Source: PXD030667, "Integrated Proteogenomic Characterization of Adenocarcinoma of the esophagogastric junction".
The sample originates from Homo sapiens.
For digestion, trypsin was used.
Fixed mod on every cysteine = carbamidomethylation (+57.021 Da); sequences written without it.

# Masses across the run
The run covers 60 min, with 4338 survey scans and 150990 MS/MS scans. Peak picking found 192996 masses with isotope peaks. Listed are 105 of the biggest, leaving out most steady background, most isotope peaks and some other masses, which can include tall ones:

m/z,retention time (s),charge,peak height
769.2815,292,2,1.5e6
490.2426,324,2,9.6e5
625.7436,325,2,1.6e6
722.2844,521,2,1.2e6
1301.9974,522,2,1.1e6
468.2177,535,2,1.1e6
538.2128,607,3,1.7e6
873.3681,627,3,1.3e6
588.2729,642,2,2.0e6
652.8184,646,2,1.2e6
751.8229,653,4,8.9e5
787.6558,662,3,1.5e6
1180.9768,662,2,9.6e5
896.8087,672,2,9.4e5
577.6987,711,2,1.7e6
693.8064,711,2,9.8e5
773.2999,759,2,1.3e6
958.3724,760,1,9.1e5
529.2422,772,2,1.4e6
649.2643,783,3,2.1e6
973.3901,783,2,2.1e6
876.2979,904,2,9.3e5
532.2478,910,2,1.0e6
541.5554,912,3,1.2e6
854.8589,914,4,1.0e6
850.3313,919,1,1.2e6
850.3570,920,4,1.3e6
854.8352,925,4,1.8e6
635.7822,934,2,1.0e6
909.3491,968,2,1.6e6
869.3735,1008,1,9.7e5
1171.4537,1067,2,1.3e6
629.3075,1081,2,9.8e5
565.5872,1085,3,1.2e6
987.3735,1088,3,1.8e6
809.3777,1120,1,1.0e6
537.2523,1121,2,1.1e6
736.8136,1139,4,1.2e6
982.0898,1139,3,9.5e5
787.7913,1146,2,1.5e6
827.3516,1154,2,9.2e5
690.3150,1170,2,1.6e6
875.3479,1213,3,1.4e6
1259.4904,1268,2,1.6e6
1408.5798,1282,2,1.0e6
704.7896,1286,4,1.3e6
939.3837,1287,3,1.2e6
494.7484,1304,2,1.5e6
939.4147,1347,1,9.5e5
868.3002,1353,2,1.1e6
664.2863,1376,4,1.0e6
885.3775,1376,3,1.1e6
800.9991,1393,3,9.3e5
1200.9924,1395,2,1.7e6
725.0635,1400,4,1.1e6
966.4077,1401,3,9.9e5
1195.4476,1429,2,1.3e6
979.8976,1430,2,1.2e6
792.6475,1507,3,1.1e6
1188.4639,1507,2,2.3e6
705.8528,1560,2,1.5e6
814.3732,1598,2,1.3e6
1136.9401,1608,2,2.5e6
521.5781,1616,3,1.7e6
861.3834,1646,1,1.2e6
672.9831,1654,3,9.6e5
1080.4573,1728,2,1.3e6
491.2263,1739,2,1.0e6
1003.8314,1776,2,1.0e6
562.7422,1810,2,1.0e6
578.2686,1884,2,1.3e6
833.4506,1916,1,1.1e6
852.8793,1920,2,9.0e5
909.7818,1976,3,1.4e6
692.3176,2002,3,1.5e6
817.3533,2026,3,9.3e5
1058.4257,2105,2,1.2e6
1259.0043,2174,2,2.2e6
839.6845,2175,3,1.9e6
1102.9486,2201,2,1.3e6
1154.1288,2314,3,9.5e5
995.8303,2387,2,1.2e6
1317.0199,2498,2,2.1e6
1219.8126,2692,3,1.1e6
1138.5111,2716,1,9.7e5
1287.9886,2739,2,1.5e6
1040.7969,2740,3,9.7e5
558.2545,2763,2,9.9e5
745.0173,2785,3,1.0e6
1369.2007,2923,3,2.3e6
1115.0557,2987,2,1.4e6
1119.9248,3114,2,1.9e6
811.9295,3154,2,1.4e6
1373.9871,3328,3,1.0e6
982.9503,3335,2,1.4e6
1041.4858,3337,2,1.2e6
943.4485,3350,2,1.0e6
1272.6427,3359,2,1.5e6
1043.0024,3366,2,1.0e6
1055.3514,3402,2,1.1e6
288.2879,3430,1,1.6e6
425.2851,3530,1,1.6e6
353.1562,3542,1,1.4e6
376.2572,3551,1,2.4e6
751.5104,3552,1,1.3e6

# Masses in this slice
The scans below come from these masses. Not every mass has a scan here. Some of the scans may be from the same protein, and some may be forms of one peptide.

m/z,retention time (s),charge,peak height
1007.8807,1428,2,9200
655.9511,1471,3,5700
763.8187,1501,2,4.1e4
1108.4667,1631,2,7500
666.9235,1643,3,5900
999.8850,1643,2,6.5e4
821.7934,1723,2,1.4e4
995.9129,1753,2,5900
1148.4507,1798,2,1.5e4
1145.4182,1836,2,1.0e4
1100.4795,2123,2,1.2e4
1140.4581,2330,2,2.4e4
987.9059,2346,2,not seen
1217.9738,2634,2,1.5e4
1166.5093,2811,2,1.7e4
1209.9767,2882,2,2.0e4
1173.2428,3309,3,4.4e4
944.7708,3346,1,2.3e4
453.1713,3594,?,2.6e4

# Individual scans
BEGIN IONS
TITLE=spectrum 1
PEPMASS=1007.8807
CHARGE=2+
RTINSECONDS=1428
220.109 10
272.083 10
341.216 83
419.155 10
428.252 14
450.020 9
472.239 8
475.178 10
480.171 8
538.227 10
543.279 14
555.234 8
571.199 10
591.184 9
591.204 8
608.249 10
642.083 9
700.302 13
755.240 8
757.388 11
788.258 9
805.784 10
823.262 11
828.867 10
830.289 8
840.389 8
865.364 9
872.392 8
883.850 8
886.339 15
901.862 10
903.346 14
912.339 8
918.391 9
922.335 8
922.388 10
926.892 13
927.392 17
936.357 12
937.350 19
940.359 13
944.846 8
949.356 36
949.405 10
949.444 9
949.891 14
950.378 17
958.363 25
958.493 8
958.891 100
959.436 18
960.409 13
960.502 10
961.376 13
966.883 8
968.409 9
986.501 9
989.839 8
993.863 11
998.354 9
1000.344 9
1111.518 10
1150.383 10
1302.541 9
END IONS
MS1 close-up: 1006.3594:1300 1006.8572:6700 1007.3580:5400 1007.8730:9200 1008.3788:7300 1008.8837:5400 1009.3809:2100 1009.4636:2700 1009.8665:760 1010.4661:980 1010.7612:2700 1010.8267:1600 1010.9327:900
Best candidate: not identified

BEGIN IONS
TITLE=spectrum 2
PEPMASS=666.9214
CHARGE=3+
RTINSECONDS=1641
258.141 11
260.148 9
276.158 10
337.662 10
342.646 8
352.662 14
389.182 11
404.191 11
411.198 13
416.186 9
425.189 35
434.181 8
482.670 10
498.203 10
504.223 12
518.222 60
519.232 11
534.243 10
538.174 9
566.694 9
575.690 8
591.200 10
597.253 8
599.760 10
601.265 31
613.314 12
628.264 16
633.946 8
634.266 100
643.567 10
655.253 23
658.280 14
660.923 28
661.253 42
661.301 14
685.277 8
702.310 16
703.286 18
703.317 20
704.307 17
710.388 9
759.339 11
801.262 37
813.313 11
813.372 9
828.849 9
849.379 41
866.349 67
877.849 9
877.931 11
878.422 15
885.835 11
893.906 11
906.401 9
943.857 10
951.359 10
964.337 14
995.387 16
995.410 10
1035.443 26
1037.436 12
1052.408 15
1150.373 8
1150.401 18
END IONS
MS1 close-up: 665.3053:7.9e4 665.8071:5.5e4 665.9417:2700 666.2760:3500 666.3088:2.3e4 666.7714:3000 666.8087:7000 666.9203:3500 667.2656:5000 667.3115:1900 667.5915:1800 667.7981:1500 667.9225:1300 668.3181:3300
Best candidate: PMKDETFGEYS[Phospho]DNEEK
Confidence in the match: 0.99
Not ruled out: nothing close
Interpreted peaks:
  258.141 y2-H2O
  276.158 y2
  416.186 b7-H2O 2+
  425.189 b7 2+
  482.670 y7 2+
  498.203 y8-H3PO4 2+
  518.222 b9 2+
  519.232 y4
  538.174 y8-H2O 2+
  566.694 y9-H2O 2+
  575.690 y9 2+
  599.760 b10 2+
  601.265 b5
  634.266 y5
  660.923 p-H2O 3+
  661.253 p-NH3 3+
  685.277 b6-NH3
  702.310 b6
  703.286 y6-H3PO4
  801.262 y6
  813.313 b14-H3PO4 2+
  849.379 b7
  866.349 y7-H3PO4
  877.849 b15-H3PO4 2+
  885.835 y14 2+
  906.401 b8
  951.359 y15 2+
  964.337 y7
  995.387 y8-H3PO4
  1035.443 b9
  1052.408 y9-H3PO4
  1150.401 y9

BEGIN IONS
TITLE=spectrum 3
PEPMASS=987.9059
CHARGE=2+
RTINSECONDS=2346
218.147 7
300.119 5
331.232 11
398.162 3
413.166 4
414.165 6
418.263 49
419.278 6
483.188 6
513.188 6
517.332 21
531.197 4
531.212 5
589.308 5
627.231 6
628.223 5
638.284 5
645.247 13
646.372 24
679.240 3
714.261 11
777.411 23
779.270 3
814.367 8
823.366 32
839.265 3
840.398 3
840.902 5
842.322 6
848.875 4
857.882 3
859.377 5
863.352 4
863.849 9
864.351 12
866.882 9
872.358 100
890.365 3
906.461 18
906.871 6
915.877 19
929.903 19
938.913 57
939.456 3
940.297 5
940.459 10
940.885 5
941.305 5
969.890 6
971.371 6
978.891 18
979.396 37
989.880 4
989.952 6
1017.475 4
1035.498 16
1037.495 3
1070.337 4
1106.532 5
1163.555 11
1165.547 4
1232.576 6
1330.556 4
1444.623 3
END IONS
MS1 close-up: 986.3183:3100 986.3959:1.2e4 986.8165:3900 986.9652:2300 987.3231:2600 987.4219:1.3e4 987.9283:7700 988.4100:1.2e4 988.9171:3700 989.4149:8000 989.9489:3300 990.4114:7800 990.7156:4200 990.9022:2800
Best candidate: SGSPSDNS[Phospho]GAEEMEVSLAK
Confidence in the match: 0.99
Not ruled out: nothing close
Interpreted peaks:
  218.147 y2
  300.119 int PSD
  331.232 y3
  398.162 b5-H2O
  418.263 y4
  513.188 b6-H2O
  517.332 y5
  531.197 b6
  627.231 b7-H2O
  628.223 b7-NH3
  645.247 b7
  646.372 y6
  714.261 b8-H3PO4
  777.411 y7
  823.366 y16-H3PO4 2+
  842.322 b10-H3PO4
  863.352 y16-H2O 2+
  863.849 y16-NH3 2+
  864.351 y16-NH3 2+ isotope
  866.882 y17-H3PO4 2+
  872.358 y16 2+
  906.461 y8
  906.871 y17-H2O 2+
  915.877 y17 2+
  938.913 p-H3PO4 2+
  940.297 b10
  941.305 b10 isotope
  971.371 b11-H3PO4
  978.891 p-H2O 2+
  979.396 p-NH3 2+
  1017.475 y9-H2O
  1035.498 y9
  1106.532 y10
  1163.555 y11
  1232.576 y12-H3PO4
  1330.556 y12

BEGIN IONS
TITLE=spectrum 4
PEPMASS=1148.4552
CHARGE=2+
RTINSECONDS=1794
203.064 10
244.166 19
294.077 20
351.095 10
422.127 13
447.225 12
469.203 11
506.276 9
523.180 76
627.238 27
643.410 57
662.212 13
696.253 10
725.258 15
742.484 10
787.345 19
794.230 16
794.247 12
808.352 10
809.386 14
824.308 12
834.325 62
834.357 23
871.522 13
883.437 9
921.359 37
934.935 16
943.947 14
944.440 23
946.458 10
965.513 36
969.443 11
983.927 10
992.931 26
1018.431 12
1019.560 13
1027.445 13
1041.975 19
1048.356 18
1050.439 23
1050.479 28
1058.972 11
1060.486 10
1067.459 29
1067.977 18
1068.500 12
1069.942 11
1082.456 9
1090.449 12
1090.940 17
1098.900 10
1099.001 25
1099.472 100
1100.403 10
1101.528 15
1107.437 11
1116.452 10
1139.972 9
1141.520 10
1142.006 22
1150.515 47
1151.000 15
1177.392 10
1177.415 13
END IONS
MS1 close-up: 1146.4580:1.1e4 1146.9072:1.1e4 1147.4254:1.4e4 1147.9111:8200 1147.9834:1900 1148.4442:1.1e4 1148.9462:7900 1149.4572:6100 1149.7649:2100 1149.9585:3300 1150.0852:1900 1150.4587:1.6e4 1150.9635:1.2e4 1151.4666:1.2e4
Best candidate: S[Phospho]GSPSDNS[Phospho]GAEEM[Oxidation]EVSLAKPK
Confidence in the match: 0.45
Not ruled out: SGS[Phospho]PSDNS[Phospho]GAEEM[Oxidation]EVSLAKPK [0.30]; S[Phospho]GSPS[Phospho]DNSGAEEM[Oxidation]EVSLAKPK [0.05]; none of these [0.20]
Localization is not certain.
Interpreted peaks (first sequence):
  244.166 y2
  627.238 b7-H3PO4
  643.410 y6
  742.484 y7
  794.230 b8-H3PO4
  871.522 y8
  943.947 y18-H3PO4 2+
  983.927 y18-H2O 2+
  992.931 y18 2+
  1027.445 y19-H2O 2+
  1099.472 p-H3PO4 2+
  1116.452 p-CH4SO 2+

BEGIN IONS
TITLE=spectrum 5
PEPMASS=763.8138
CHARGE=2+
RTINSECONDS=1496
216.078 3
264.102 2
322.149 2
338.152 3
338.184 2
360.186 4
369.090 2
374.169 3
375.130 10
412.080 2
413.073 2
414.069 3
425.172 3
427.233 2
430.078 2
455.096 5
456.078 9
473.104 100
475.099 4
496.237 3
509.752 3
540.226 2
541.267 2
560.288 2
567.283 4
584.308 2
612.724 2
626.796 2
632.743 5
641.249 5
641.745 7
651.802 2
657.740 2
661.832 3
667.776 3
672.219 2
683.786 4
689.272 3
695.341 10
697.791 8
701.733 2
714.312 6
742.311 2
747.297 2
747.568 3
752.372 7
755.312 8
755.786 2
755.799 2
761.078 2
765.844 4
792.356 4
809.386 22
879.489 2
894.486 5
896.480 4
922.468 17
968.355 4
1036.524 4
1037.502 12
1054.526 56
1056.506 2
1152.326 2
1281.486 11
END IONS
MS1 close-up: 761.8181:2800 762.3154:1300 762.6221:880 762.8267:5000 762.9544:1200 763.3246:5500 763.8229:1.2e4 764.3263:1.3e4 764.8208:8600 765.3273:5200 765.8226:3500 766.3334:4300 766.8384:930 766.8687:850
Best candidate: no peptide assigned

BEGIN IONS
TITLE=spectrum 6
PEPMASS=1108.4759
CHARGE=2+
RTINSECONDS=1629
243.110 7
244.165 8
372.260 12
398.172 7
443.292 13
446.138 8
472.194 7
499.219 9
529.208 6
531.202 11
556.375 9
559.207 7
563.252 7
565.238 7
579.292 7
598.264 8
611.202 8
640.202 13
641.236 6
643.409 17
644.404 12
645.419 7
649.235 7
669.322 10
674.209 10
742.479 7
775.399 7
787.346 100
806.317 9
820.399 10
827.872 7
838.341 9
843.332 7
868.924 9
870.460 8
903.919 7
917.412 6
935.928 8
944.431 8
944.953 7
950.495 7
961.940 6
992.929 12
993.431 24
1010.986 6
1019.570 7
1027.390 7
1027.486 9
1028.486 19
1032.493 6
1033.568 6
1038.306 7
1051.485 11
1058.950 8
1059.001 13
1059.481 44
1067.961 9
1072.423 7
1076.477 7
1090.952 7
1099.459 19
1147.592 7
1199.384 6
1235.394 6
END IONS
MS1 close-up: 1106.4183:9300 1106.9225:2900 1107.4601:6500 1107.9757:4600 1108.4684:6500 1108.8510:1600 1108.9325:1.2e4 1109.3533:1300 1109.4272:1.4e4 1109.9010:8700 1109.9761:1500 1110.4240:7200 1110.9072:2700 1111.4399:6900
Against scan 3, the neutral mass is about 241.14 Da heavier. Shared peaks include scan 3's b6. Shifted by that mass, divided by the ion's charge: that scan's y8 to 1147.592 (y10 here), y16 2+ to 992.929 (y18 2+ here).
Best candidate: SGSPSDNS[Phospho]GAEEM[Oxidation]EVSLAKPK
Confidence in the match: 0.80
Not ruled out: SGSPS[Phospho]DNSGAEEM[Oxidation]EVSLAKPK [0.10]; none of these [0.10]
Localization is not certain.
Interpreted peaks (first sequence):
  244.165 y2
  372.260 y3
  398.172 b5-H2O
  443.292 y4
  531.202 b6
  556.375 y5
  643.409 y6
  742.479 y7
  992.929 y18 2+
  993.431 y18 2+ isotope
  1059.481 p-H3PO4 2+
  1076.477 p-CH4SO 2+
  1099.459 p-H2O 2+
  1147.592 y10

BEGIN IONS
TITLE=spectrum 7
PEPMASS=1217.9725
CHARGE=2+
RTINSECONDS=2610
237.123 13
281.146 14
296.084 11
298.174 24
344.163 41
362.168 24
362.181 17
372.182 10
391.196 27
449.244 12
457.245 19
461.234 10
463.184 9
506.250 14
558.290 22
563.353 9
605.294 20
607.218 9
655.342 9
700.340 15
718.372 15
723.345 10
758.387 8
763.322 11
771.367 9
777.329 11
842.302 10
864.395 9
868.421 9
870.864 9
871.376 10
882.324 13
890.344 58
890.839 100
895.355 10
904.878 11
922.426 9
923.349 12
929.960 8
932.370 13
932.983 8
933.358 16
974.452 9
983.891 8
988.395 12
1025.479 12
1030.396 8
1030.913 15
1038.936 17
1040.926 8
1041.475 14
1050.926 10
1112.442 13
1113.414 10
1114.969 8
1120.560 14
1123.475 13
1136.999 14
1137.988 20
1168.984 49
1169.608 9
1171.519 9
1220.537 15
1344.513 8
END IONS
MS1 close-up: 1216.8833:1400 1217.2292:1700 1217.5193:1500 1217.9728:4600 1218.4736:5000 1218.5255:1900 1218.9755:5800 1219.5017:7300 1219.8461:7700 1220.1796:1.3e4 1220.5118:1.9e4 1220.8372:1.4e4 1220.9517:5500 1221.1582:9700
Best candidate: M[Oxidation]ITIT[Phospho]PPDQDDSMECVDSER
Confidence in the match: 0.85
Not ruled out: none of these [0.15]
Interpreted peaks:
  344.163 b3-H2O
  362.168 b3
  391.196 y3
  457.245 b4-H2O
  558.290 b5-H3PO4
  605.294 y5
  655.342 b6-H3PO4
  890.344 y15 2+
  890.839 y15 2+ isotope
  988.395 y17-H3PO4 2+
  1038.936 y18-H3PO4 2+
  1112.442 y9
  1168.984 p-H3PO4 2+

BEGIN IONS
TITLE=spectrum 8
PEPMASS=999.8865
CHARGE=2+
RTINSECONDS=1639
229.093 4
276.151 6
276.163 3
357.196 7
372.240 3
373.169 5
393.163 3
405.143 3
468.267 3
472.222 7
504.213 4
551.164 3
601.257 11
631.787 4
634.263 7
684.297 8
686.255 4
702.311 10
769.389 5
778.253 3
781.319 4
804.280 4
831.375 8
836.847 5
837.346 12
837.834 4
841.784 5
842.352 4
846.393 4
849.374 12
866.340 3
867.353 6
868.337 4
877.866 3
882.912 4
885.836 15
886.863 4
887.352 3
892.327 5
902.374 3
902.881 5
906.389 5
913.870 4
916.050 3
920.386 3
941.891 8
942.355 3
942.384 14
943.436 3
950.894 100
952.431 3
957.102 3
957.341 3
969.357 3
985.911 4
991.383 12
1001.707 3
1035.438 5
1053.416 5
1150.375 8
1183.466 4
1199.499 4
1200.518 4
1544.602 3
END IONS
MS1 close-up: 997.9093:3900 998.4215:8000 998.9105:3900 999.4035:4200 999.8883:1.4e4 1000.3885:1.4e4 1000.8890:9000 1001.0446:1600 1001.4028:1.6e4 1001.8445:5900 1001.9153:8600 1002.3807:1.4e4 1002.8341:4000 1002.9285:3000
Same neutral mass as scan 2, in a different charge state and at about the same time. Recurring here: scan 2's b6, b7, b8, b9, y2, y5, y9 and y14 2+.
Best candidate: PMKDETFGEYS[Phospho]DNEEK
Confidence in the match: 0.99
Not ruled out: nothing close
Interpreted peaks:
  276.151 y2
  357.196 b3
  373.169 int KDE
  472.222 b4
  601.257 b5
  634.263 y5
  684.297 b6-H2O
  702.311 b6
  831.375 b7-H2O
  836.847 y14-H3PO4 2+
  849.374 b7
  866.340 y7-H3PO4
  885.836 y14 2+
  902.374 y15-H3PO4 2+
  902.881 y15-H3PO4 2+ isotope
  906.389 b8
  942.355 y15-H2O 2+
  950.894 p-H3PO4 2+
  991.383 p-NH3 2+
  1035.438 b9
  1150.375 y9
  1199.499 y10-H3PO4
  1544.602 y13-H3PO4

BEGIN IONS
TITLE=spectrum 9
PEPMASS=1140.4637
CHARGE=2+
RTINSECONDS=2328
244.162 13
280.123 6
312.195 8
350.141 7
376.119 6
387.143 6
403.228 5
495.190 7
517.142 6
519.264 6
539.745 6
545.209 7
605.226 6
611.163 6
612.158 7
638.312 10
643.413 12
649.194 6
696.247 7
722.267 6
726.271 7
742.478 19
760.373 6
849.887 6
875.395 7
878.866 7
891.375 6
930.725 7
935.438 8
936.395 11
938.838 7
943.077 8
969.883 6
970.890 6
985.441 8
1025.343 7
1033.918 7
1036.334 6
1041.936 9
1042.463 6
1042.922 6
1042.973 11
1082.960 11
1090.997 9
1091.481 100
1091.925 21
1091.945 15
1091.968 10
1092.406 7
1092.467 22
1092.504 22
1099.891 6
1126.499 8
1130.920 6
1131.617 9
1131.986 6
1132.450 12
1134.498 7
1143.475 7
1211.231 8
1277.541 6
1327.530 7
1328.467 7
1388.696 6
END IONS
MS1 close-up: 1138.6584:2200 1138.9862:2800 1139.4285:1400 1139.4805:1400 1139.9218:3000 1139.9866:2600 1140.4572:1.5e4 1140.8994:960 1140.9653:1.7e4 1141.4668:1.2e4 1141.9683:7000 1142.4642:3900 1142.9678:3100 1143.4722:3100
Best candidate: S[Phospho]GSPSDNS[Phospho]GAEEMEVSLAKPK
Confidence in the match: 0.30
Not ruled out: S[Phospho]GS[Phospho]PSDNSGAEEMEVSLAKPK [0.25]; S[Phospho]GSPS[Phospho]DNSGAEEMEVSLAKPK [0.15]; SGS[Phospho]PSDNS[Phospho]GAEEMEVSLAKPK [0.10]; none of these [0.20]
Localization is not certain.
Interpreted peaks (first sequence):
  244.162 y2
  611.163 b6
  643.413 y6
  742.478 y7
  936.395 y17 2+
  969.883 b19-H3PO4 2+
  1091.481 p-H3PO4 2+
  1131.617 y10
  1388.696 y13

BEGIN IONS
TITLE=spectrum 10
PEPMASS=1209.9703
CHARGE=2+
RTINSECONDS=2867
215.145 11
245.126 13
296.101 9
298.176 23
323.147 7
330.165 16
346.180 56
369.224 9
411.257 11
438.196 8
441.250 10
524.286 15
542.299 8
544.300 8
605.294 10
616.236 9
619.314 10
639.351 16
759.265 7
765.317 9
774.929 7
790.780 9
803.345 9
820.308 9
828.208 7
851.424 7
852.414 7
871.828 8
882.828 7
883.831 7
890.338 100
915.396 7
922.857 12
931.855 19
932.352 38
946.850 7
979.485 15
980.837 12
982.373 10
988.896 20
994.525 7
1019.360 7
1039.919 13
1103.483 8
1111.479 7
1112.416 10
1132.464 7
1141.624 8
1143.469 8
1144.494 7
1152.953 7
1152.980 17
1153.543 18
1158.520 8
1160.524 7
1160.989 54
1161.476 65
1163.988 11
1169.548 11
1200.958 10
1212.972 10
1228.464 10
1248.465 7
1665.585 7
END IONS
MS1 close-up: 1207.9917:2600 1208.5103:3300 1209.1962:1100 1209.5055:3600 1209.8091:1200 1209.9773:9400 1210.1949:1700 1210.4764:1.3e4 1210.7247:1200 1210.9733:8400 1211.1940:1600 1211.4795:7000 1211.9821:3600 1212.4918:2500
Best candidate: MITIT[Phospho]PPDQDDSMECVDSER
Confidence in the match: 0.90
Not ruled out: nothing close
Interpreted peaks:
  245.126 b2
  346.180 b3
  438.196 int PPDQ
  441.250 b4-H2O
  542.299 b5-H3PO4
  605.294 y5
  639.351 b6-H3PO4
  765.317 y6
  851.424 b8-H3PO4
  890.338 y15 2+
  931.855 y16-H3PO4 2+
  932.352 y16-H3PO4 2+ isotope
  979.485 b9-H3PO4
  980.837 y16 2+
  1112.416 y9
  1160.989 p-H3PO4 2+
  1200.958 p-H2O 2+
  1665.585 y14-NH3

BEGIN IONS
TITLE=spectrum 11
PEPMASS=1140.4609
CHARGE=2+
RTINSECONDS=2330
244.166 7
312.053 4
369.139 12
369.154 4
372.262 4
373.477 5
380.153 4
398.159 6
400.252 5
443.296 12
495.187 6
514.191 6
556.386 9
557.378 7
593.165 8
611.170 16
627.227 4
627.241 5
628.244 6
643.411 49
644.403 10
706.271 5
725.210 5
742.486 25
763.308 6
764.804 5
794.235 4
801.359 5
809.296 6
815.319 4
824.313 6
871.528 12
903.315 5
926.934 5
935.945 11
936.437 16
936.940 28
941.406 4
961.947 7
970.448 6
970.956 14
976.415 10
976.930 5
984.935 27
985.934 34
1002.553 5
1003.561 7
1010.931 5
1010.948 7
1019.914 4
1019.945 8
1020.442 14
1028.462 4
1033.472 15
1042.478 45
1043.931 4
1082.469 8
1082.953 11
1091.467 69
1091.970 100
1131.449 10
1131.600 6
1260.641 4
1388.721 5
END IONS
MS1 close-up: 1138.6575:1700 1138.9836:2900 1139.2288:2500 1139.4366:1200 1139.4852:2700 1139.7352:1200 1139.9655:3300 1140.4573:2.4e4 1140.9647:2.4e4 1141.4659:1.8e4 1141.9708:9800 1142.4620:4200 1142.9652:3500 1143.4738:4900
Best candidate: SGS[Phospho]PSDNS[Phospho]GAEEMEVSLAKPK
Confidence in the match: 0.55
Not ruled out: S[Phospho]GSPSDNS[Phospho]GAEEMEVSLAKPK [0.40]
Localization is not certain.
Interpreted peaks (first sequence):
  244.166 y2
  372.262 y3
  398.159 b5-H3PO4
  400.252 int SLAK
  443.296 y4
  556.386 y5
  593.165 b6-H2O
  611.170 b6
  627.241 b7-H3PO4
  643.411 y6
  725.210 b7
  742.486 y7
  794.235 b8-H3PO4
  871.528 y8
  935.945 y18-H3PO4 2+
  976.415 y18-NH3 2+
  984.935 y18 2+
  1002.553 y9
  1091.467 p-H3PO4 2+
  1091.970 p-H3PO4 2+ isotope
  1131.449 p-H2O 2+
  1131.600 y10
  1260.641 y11
  1388.721 y13

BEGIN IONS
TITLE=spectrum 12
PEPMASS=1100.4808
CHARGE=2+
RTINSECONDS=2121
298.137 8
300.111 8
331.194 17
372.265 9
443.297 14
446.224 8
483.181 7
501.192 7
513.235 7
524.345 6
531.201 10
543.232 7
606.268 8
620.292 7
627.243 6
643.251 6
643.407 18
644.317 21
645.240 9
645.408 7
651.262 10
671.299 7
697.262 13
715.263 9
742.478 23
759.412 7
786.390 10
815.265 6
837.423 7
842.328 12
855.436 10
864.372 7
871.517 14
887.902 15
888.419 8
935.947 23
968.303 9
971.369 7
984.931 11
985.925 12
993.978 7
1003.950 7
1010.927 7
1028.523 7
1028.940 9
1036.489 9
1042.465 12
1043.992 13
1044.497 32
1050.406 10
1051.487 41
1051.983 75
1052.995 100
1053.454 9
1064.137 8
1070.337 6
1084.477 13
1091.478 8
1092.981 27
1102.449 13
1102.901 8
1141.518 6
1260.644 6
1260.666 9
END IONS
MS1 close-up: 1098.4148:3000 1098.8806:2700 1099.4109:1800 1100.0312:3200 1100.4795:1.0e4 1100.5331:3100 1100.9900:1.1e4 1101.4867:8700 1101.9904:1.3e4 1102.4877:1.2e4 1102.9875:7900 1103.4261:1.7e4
Relative to scan 3, the neutral mass is about 225.15 Da heavier. Recurring here: scan 3's b6 and b7. Moved by the same mass: scan 3's y2 to 443.297 (y4 here), y4 to 643.407 (y6 here), y5 to 742.478 (y7 here), y6 to 871.517 (y8 here), y9 to 1260.644 (y11 here).
Best candidate: SGSPSDNS[Phospho]GAEEMEVSLAKPK
Confidence in the match: 0.98
Not ruled out: nothing close
Interpreted peaks:
  372.265 y3
  443.297 y4
  531.201 b6
  627.243 b7-H2O
  643.407 y6
  645.240 b7
  742.478 y7
  786.390 y15-H3PO4 2+
  842.328 b10-H3PO4
  871.517 y8
  935.947 y18-H3PO4 2+
  971.369 b11-H3PO4
  984.931 y18 2+
  1051.487 p-H3PO4 2+
  1051.983 p-H3PO4 2+ isotope
  1091.478 p-H2O 2+
  1260.644 y11

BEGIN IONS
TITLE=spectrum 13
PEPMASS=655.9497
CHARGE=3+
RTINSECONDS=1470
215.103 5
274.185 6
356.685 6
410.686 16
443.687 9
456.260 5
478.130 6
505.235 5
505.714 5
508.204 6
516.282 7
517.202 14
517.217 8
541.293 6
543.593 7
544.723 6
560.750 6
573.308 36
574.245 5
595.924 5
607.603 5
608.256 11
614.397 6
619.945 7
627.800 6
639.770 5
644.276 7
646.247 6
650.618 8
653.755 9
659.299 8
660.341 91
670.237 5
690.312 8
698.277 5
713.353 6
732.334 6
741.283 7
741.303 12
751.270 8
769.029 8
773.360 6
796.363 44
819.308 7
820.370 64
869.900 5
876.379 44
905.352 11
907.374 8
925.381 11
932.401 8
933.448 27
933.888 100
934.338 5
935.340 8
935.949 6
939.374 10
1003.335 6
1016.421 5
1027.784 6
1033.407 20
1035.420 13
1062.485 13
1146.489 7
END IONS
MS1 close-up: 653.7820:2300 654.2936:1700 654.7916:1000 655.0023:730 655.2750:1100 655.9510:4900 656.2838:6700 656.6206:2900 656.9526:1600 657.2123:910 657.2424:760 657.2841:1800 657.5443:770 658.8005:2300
Best candidate: VDCTQHYELCSGNQVR
Confidence in the match: 0.99
Not ruled out: nothing close
Interpreted peaks:
  215.103 b2
  274.185 y2
  410.686 y7 2+
  443.687 b7-H2O 2+
  508.204 b8-H2O 2+
  516.282 y4
  517.202 b8 2+
  573.308 y5
  653.755 b10 2+
  660.341 y6
  741.303 b6
  796.363 y13 2+
  820.370 y7
  876.379 y14 2+
  925.381 y15-NH3 2+
  933.448 y8
  933.888 y15 2+
  1033.407 b8
  1062.485 y9
  1146.489 b9

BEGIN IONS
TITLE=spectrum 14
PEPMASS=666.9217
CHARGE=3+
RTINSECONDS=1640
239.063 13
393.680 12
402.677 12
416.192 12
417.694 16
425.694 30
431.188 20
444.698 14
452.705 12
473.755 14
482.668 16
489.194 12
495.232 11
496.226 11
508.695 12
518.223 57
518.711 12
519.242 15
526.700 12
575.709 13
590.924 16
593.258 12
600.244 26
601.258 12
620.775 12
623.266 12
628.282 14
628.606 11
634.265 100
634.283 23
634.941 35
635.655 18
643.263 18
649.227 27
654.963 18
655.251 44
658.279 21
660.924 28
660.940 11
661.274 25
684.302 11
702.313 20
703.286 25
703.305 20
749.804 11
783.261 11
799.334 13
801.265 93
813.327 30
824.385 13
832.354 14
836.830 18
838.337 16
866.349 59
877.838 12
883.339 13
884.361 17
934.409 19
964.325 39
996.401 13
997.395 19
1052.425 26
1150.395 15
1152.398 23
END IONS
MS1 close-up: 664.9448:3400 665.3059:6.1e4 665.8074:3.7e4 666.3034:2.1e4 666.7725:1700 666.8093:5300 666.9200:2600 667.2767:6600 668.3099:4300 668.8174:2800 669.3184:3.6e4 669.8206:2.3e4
The same precursor as scan 2 and at about the same time. Recurring here: that scan's b6, b9 2+, y4, y5, y6, y7, y7 2+ and y9.
Best candidate: PMKDETFGEYS[Phospho]DNEEK
Confidence in the match: 0.99
Not ruled out: nothing close
Interpreted peaks:
  416.192 b7-H2O 2+
  444.698 b8-H2O 2+
  482.668 y7 2+
  518.223 b9 2+
  519.242 y4
  575.709 y9 2+
  600.244 y10-H3PO4 2+
  601.258 b5
  634.265 y5
  649.227 y10 2+
  660.924 p-H2O 3+
  684.302 b6-H2O
  702.313 b6
  703.286 y6-H3PO4
  783.261 y6-H2O
  801.265 y6
  813.327 b14-H3PO4 2+
  832.354 b7-NH3
  866.349 y7-H3PO4
  877.838 b15-H3PO4 2+
  964.325 y7
  1052.425 y9-H3PO4
  1150.395 y9

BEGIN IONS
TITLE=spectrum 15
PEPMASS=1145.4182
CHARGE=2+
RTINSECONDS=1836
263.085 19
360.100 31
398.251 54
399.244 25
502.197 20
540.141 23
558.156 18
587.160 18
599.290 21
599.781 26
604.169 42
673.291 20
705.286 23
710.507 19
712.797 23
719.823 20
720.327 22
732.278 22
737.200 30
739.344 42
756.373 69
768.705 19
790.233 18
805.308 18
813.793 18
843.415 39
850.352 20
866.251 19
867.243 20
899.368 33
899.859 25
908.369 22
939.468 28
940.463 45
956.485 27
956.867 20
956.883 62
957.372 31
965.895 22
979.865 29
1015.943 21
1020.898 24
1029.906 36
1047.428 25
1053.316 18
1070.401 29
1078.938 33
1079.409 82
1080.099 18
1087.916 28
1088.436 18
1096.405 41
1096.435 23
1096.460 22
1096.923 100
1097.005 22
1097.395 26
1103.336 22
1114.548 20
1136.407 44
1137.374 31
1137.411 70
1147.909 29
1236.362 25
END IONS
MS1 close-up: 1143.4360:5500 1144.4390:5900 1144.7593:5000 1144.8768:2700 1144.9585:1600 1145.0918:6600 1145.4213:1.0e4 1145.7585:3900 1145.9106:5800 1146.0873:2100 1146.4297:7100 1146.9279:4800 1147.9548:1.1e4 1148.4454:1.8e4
Best candidate: QIRPCTSLS[Phospho]DGEEDEDDED
Confidence in the match: 0.99
Not ruled out: nothing close
Interpreted peaks:
  263.085 y2
  360.100 y3-H2O
  398.251 b3
  599.290 b11-H3PO4 2+
  604.169 y5-H2O
  712.797 b12 2+
  737.200 y6
  739.344 b6-NH3
  756.373 b6
  843.415 b7
  850.352 b15-H3PO4 2+
  866.251 y7
  899.368 b15 2+
  939.468 b8-NH3
  956.485 b8
  956.867 b16 2+
  957.372 b16 2+ isotope
  1029.906 b18-H3PO4 2+
  1070.401 b18-NH3 2+
  1096.435 p-H3PO4 2+
  1136.407 p-H2O 2+
  1236.362 y11-H3PO4

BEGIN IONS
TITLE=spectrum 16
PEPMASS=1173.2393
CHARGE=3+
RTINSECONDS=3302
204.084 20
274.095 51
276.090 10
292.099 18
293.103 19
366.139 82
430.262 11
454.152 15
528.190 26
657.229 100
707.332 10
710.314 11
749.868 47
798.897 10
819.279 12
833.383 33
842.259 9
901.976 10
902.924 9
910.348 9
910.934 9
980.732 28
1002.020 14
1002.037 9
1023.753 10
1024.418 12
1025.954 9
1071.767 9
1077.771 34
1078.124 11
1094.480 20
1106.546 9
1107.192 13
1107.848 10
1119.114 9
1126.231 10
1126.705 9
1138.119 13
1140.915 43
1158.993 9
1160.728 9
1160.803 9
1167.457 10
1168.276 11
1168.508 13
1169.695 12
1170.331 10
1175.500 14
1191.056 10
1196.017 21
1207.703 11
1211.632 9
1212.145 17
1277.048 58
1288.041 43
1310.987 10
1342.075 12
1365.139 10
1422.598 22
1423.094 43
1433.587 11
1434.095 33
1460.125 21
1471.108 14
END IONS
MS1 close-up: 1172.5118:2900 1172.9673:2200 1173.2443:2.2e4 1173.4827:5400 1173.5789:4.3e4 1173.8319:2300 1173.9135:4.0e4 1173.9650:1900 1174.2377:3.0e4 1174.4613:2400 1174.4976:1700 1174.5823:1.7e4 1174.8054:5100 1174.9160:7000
Best candidate: unidentified

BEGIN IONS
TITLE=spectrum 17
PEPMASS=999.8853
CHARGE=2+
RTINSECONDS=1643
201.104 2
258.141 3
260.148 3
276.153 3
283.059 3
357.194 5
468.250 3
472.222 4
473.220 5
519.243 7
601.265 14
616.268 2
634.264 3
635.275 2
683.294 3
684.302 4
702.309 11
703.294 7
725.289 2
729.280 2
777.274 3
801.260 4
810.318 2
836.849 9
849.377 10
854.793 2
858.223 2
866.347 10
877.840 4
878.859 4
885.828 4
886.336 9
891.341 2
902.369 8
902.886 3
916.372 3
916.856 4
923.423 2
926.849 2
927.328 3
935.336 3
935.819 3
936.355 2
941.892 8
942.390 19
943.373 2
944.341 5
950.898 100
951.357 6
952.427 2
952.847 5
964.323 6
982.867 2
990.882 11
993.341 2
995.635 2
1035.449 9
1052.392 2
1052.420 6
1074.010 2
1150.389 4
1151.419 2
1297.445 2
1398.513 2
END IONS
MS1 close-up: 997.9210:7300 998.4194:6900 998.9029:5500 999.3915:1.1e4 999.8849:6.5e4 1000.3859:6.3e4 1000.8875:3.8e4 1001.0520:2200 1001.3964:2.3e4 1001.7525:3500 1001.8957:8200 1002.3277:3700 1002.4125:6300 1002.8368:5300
Same precursor as scan 8 and at about the same time. The peaks in common include scan 8's b5, b6, b7, b9, y2, y5, y9 and y14 2+.
Best candidate: PMKDETFGEYS[Phospho]DNEEK
Confidence in the match: 0.99
Not ruled out: nothing close
Interpreted peaks:
  201.104 a2
  258.141 y2-H2O
  276.153 y2
  357.194 b3
  472.222 b4
  519.243 y4
  601.265 b5
  616.268 y5-H2O
  634.264 y5
  684.302 b6-H2O
  702.309 b6
  703.294 y6-H3PO4
  801.260 y6
  836.849 y14-H3PO4 2+
  849.377 b7
  866.347 y7-H3PO4
  877.840 b15-H3PO4 2+
  885.828 y14 2+
  902.369 y15-H3PO4 2+
  926.849 b15 2+
  950.898 p-H3PO4 2+
  951.357 y15 2+
  964.323 y7
  990.882 p-H2O 2+
  1035.449 b9
  1052.420 y9-H3PO4
  1150.389 y9
  1297.445 y10
  1398.513 y11

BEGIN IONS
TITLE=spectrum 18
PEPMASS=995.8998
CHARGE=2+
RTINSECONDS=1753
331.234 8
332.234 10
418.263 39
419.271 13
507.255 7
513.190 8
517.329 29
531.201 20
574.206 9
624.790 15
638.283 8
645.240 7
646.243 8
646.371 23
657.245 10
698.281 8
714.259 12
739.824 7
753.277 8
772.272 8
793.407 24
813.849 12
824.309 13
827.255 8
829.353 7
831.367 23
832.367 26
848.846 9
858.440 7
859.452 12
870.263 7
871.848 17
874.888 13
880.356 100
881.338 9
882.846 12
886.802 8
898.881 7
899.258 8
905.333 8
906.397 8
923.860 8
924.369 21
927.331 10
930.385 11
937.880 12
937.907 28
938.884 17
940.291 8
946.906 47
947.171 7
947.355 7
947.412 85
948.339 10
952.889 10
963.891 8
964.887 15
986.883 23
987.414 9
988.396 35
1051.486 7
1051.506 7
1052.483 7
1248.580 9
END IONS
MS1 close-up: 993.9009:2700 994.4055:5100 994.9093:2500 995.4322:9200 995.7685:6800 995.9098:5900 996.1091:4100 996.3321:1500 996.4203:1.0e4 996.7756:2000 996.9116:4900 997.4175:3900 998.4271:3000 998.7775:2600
Against scan 3, this peptide measures about 15.99 Da heavier. The peaks in common include scan 3's b6, b7, b10, y3, y4, y5 and y6. Moved by the same mass, divided by the ion's charge: that scan's y7 to 793.407, y9 to 1051.506, y16 2+ to 880.356, y17 2+ to 923.860.
Best candidate: SGSPSDNS[Phospho]GAEEM[Oxidation]EVSLAK
Confidence in the match: 0.99
Not ruled out: nothing close
Interpreted peaks:
  331.234 y3
  418.263 y4
  513.190 b6-H2O
  517.329 y5
  531.201 b6
  624.790 y12-H3PO4 2+
  645.240 b7
  646.371 y6
  714.259 b8-H3PO4
  793.407 y7
  831.367 y16-H3PO4 2+
  871.848 y16-NH3 2+
  874.888 y17-H3PO4 2+
  880.356 y16 2+
  923.860 y17 2+
  940.291 b10
  946.906 p-H3PO4 2+
  947.412 p-H3PO4 2+ isotope
  963.891 p-CH4SO 2+
  986.883 p-H2O 2+
  1051.506 y9
  1248.580 y12-H3PO4

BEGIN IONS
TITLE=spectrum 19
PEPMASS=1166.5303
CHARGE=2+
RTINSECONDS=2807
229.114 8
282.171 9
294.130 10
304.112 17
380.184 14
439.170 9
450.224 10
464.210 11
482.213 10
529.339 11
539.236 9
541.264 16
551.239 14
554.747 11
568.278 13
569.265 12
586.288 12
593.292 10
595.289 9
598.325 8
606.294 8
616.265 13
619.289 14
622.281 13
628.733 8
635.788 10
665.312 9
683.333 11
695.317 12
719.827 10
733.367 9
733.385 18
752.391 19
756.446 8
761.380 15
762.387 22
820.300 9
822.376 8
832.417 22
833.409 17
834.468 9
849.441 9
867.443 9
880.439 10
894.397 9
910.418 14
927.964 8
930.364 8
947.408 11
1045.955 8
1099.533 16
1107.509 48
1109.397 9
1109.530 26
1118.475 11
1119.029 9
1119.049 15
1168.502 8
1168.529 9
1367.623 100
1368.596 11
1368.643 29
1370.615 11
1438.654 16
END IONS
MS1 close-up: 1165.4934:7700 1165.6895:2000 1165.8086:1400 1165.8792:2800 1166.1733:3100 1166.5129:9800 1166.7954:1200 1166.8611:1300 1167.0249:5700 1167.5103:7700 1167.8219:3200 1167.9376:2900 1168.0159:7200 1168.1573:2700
Best candidate: QLSSTS[Phospho]PLAPYPTSQMVSSDR
Confidence in the match: 0.70
Not ruled out: QLSST[Phospho]SPLAPYPTSQMVSSDR [0.10]; QLSS[Phospho]TSPLAPYPTSQMVSSDR [0.10]; none of these [0.10]
Localization is not certain.
Interpreted peaks (first sequence):
  464.210 y4
  586.288 b6-H3PO4
  635.788 y11 2+
  683.333 b7-H3PO4
  719.827 y13 2+
  822.376 y7
  894.397 b8
  947.408 b9-H2O
  1045.955 y19 2+
  1107.509 y10
  1367.623 y12
  1438.654 y13

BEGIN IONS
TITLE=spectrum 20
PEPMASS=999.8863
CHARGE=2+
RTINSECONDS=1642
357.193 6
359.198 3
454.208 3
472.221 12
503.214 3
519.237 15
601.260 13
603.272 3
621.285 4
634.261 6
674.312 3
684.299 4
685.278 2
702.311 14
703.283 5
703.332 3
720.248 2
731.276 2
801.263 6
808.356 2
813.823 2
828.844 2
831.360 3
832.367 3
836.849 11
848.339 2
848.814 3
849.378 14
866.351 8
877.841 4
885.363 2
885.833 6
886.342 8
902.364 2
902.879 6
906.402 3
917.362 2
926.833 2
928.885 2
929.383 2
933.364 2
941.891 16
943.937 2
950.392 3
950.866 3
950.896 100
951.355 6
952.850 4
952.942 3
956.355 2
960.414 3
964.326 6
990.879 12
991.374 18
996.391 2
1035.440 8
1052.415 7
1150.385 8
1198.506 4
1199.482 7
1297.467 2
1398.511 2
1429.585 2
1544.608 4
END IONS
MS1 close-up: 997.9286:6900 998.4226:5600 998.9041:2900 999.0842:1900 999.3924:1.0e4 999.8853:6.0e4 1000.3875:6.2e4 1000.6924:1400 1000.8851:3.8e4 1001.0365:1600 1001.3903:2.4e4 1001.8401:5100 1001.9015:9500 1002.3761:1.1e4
The same precursor as scan 8 and at about the same time. Recurring here: that scan's b5, b6, b7, b8, b9, y5, y9 and y14 2+.
Best candidate: PMKDETFGEYS[Phospho]DNEEK
Confidence in the match: 0.99
Not ruled out: nothing close
Interpreted peaks:
  357.193 b3
  454.208 b4-H2O
  472.221 b4
  519.237 y4
  601.260 b5
  634.261 y5
  674.312 a6
  684.299 b6-H2O
  685.278 b6-NH3
  702.311 b6
  703.283 y6-H3PO4
  801.263 y6
  831.360 b7-H2O
  836.849 y14-H3PO4 2+
  849.378 b7
  866.351 y7-H3PO4
  877.841 b15-H3PO4 2+
  885.833 y14 2+
  886.342 y14 2+ isotope
  902.364 y15-H3PO4 2+
  906.402 b8
  926.833 b15 2+
  950.896 p-H3PO4 2+
  951.355 y15 2+
  964.326 y7
  990.879 p-H2O 2+
  991.374 p-NH3 2+
  1035.440 b9
  1052.415 y9-H3PO4
  1150.385 y9
  1198.506 b10
  1199.482 y10-H3PO4
  1297.467 y10
  1398.511 y11
  1429.585 y12-H3PO4
  1544.608 y13-H3PO4

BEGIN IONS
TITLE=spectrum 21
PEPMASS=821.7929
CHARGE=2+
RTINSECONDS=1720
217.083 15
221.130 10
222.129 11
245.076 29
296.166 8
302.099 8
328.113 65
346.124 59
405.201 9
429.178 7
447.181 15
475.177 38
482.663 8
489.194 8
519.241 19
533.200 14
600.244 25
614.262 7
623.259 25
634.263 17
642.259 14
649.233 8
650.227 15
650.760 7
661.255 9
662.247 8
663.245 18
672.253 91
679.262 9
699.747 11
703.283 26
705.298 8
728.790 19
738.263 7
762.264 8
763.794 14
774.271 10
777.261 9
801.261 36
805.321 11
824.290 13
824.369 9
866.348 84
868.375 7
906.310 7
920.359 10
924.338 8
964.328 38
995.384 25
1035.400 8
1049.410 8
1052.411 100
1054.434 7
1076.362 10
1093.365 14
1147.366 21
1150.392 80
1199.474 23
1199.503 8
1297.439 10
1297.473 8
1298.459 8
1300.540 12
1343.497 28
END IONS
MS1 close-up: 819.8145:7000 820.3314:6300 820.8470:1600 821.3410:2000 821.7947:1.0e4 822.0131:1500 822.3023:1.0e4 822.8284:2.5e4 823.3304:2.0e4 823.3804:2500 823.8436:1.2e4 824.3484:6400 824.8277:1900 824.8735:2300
Relative to scan 2, this peptide measures about 356.17 Da lighter. Shared peaks include that scan's y4, y5, y6, y7, y7 2+ and y9. Moved by the same mass: scan 2's b9 to 679.262 (b6 here).
Best candidate: DETFGEYS[Phospho]DNEEK
Confidence in the match: 0.99
Not ruled out: nothing close
Interpreted peaks:
  217.083 a2
  245.076 b2
  328.113 b3-H2O
  346.124 b3
  405.201 y3
  475.177 b4-H2O
  482.663 y7 2+
  519.241 y4
  600.244 y10-H3PO4 2+
  634.263 y5
  649.233 y10 2+
  650.760 y11-H3PO4 2+
  661.255 b6-H2O
  679.262 b6
  699.747 y11 2+
  703.283 y6-H3PO4
  801.261 y6
  866.348 y7-H3PO4
  964.328 y7
  995.384 y8-H3PO4
  1052.411 y9-H3PO4
  1076.362 y8-NH3
  1093.365 y8
  1150.392 y9
  1199.474 y10-H3PO4
  1297.473 y10
  1300.540 y11-H3PO4

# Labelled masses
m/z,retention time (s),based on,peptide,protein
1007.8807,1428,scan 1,unlabelled,-
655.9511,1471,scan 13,VDCTQHYELCSGNQVR,TXNDC5
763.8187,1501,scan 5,unlabelled,-
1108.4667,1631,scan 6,SGSPSDNS[Phospho]GAEEM[Oxidation]EVSLAKPK (site uncertain),AKT1
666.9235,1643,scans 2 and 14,PMKDETFGEYS[Phospho]DNEEK,L1CAM (or a close relative)
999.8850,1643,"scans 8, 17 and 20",PMKDETFGEYS[Phospho]DNEEK,L1CAM (or a close relative)
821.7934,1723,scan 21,DETFGEYS[Phospho]DNEEK,L1CAM (or a close relative)
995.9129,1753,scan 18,SGSPSDNS[Phospho]GAEEM[Oxidation]EVSLAK,AKT1
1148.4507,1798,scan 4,S[Phospho]GSPSDNS[Phospho]GAEEM[Oxidation]EVSLAKPK (only a guess),"AKT1, if the peptide is right"
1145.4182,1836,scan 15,QIRPCTSLS[Phospho]DGEEDEDDED,ZRANB1
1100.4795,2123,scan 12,SGSPSDNS[Phospho]GAEEMEVSLAKPK,AKT1
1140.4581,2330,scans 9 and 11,SGS[Phospho]PSDNS[Phospho]GAEEMEVSLAKPK (site uncertain),AKT1
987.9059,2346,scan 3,SGSPSDNS[Phospho]GAEEMEVSLAK,AKT1
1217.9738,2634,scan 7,M[Oxidation]ITIT[Phospho]PPDQDDSMECVDSER,AKT1
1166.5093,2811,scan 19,QLSSTS[Phospho]PLAPYPTSQMVSSDR (site uncertain),CRTC3
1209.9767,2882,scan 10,MITIT[Phospho]PPDQDDSMECVDSER,AKT1
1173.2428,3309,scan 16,unlabelled,-
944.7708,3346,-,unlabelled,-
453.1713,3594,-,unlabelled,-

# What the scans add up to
- Scans 2, 8, 14, 17, 20 and 21: 2 peptides of Isoform 2 of Neural cell adhesion molecule L1 (L1CAM, P32004-2). These scans cover residues 1167-1182 of its 1253 residues. Each could also come from a close relative.
- Scans 3, 6, 7, 10, 11, 12 and 18: 3 peptides of RAC-alpha serine/threonine-protein kinase (AKT1, P31749). These scans cover residues 122-142 and 446-465 of its 480 residues. Scans 4 and 9 may belong here too.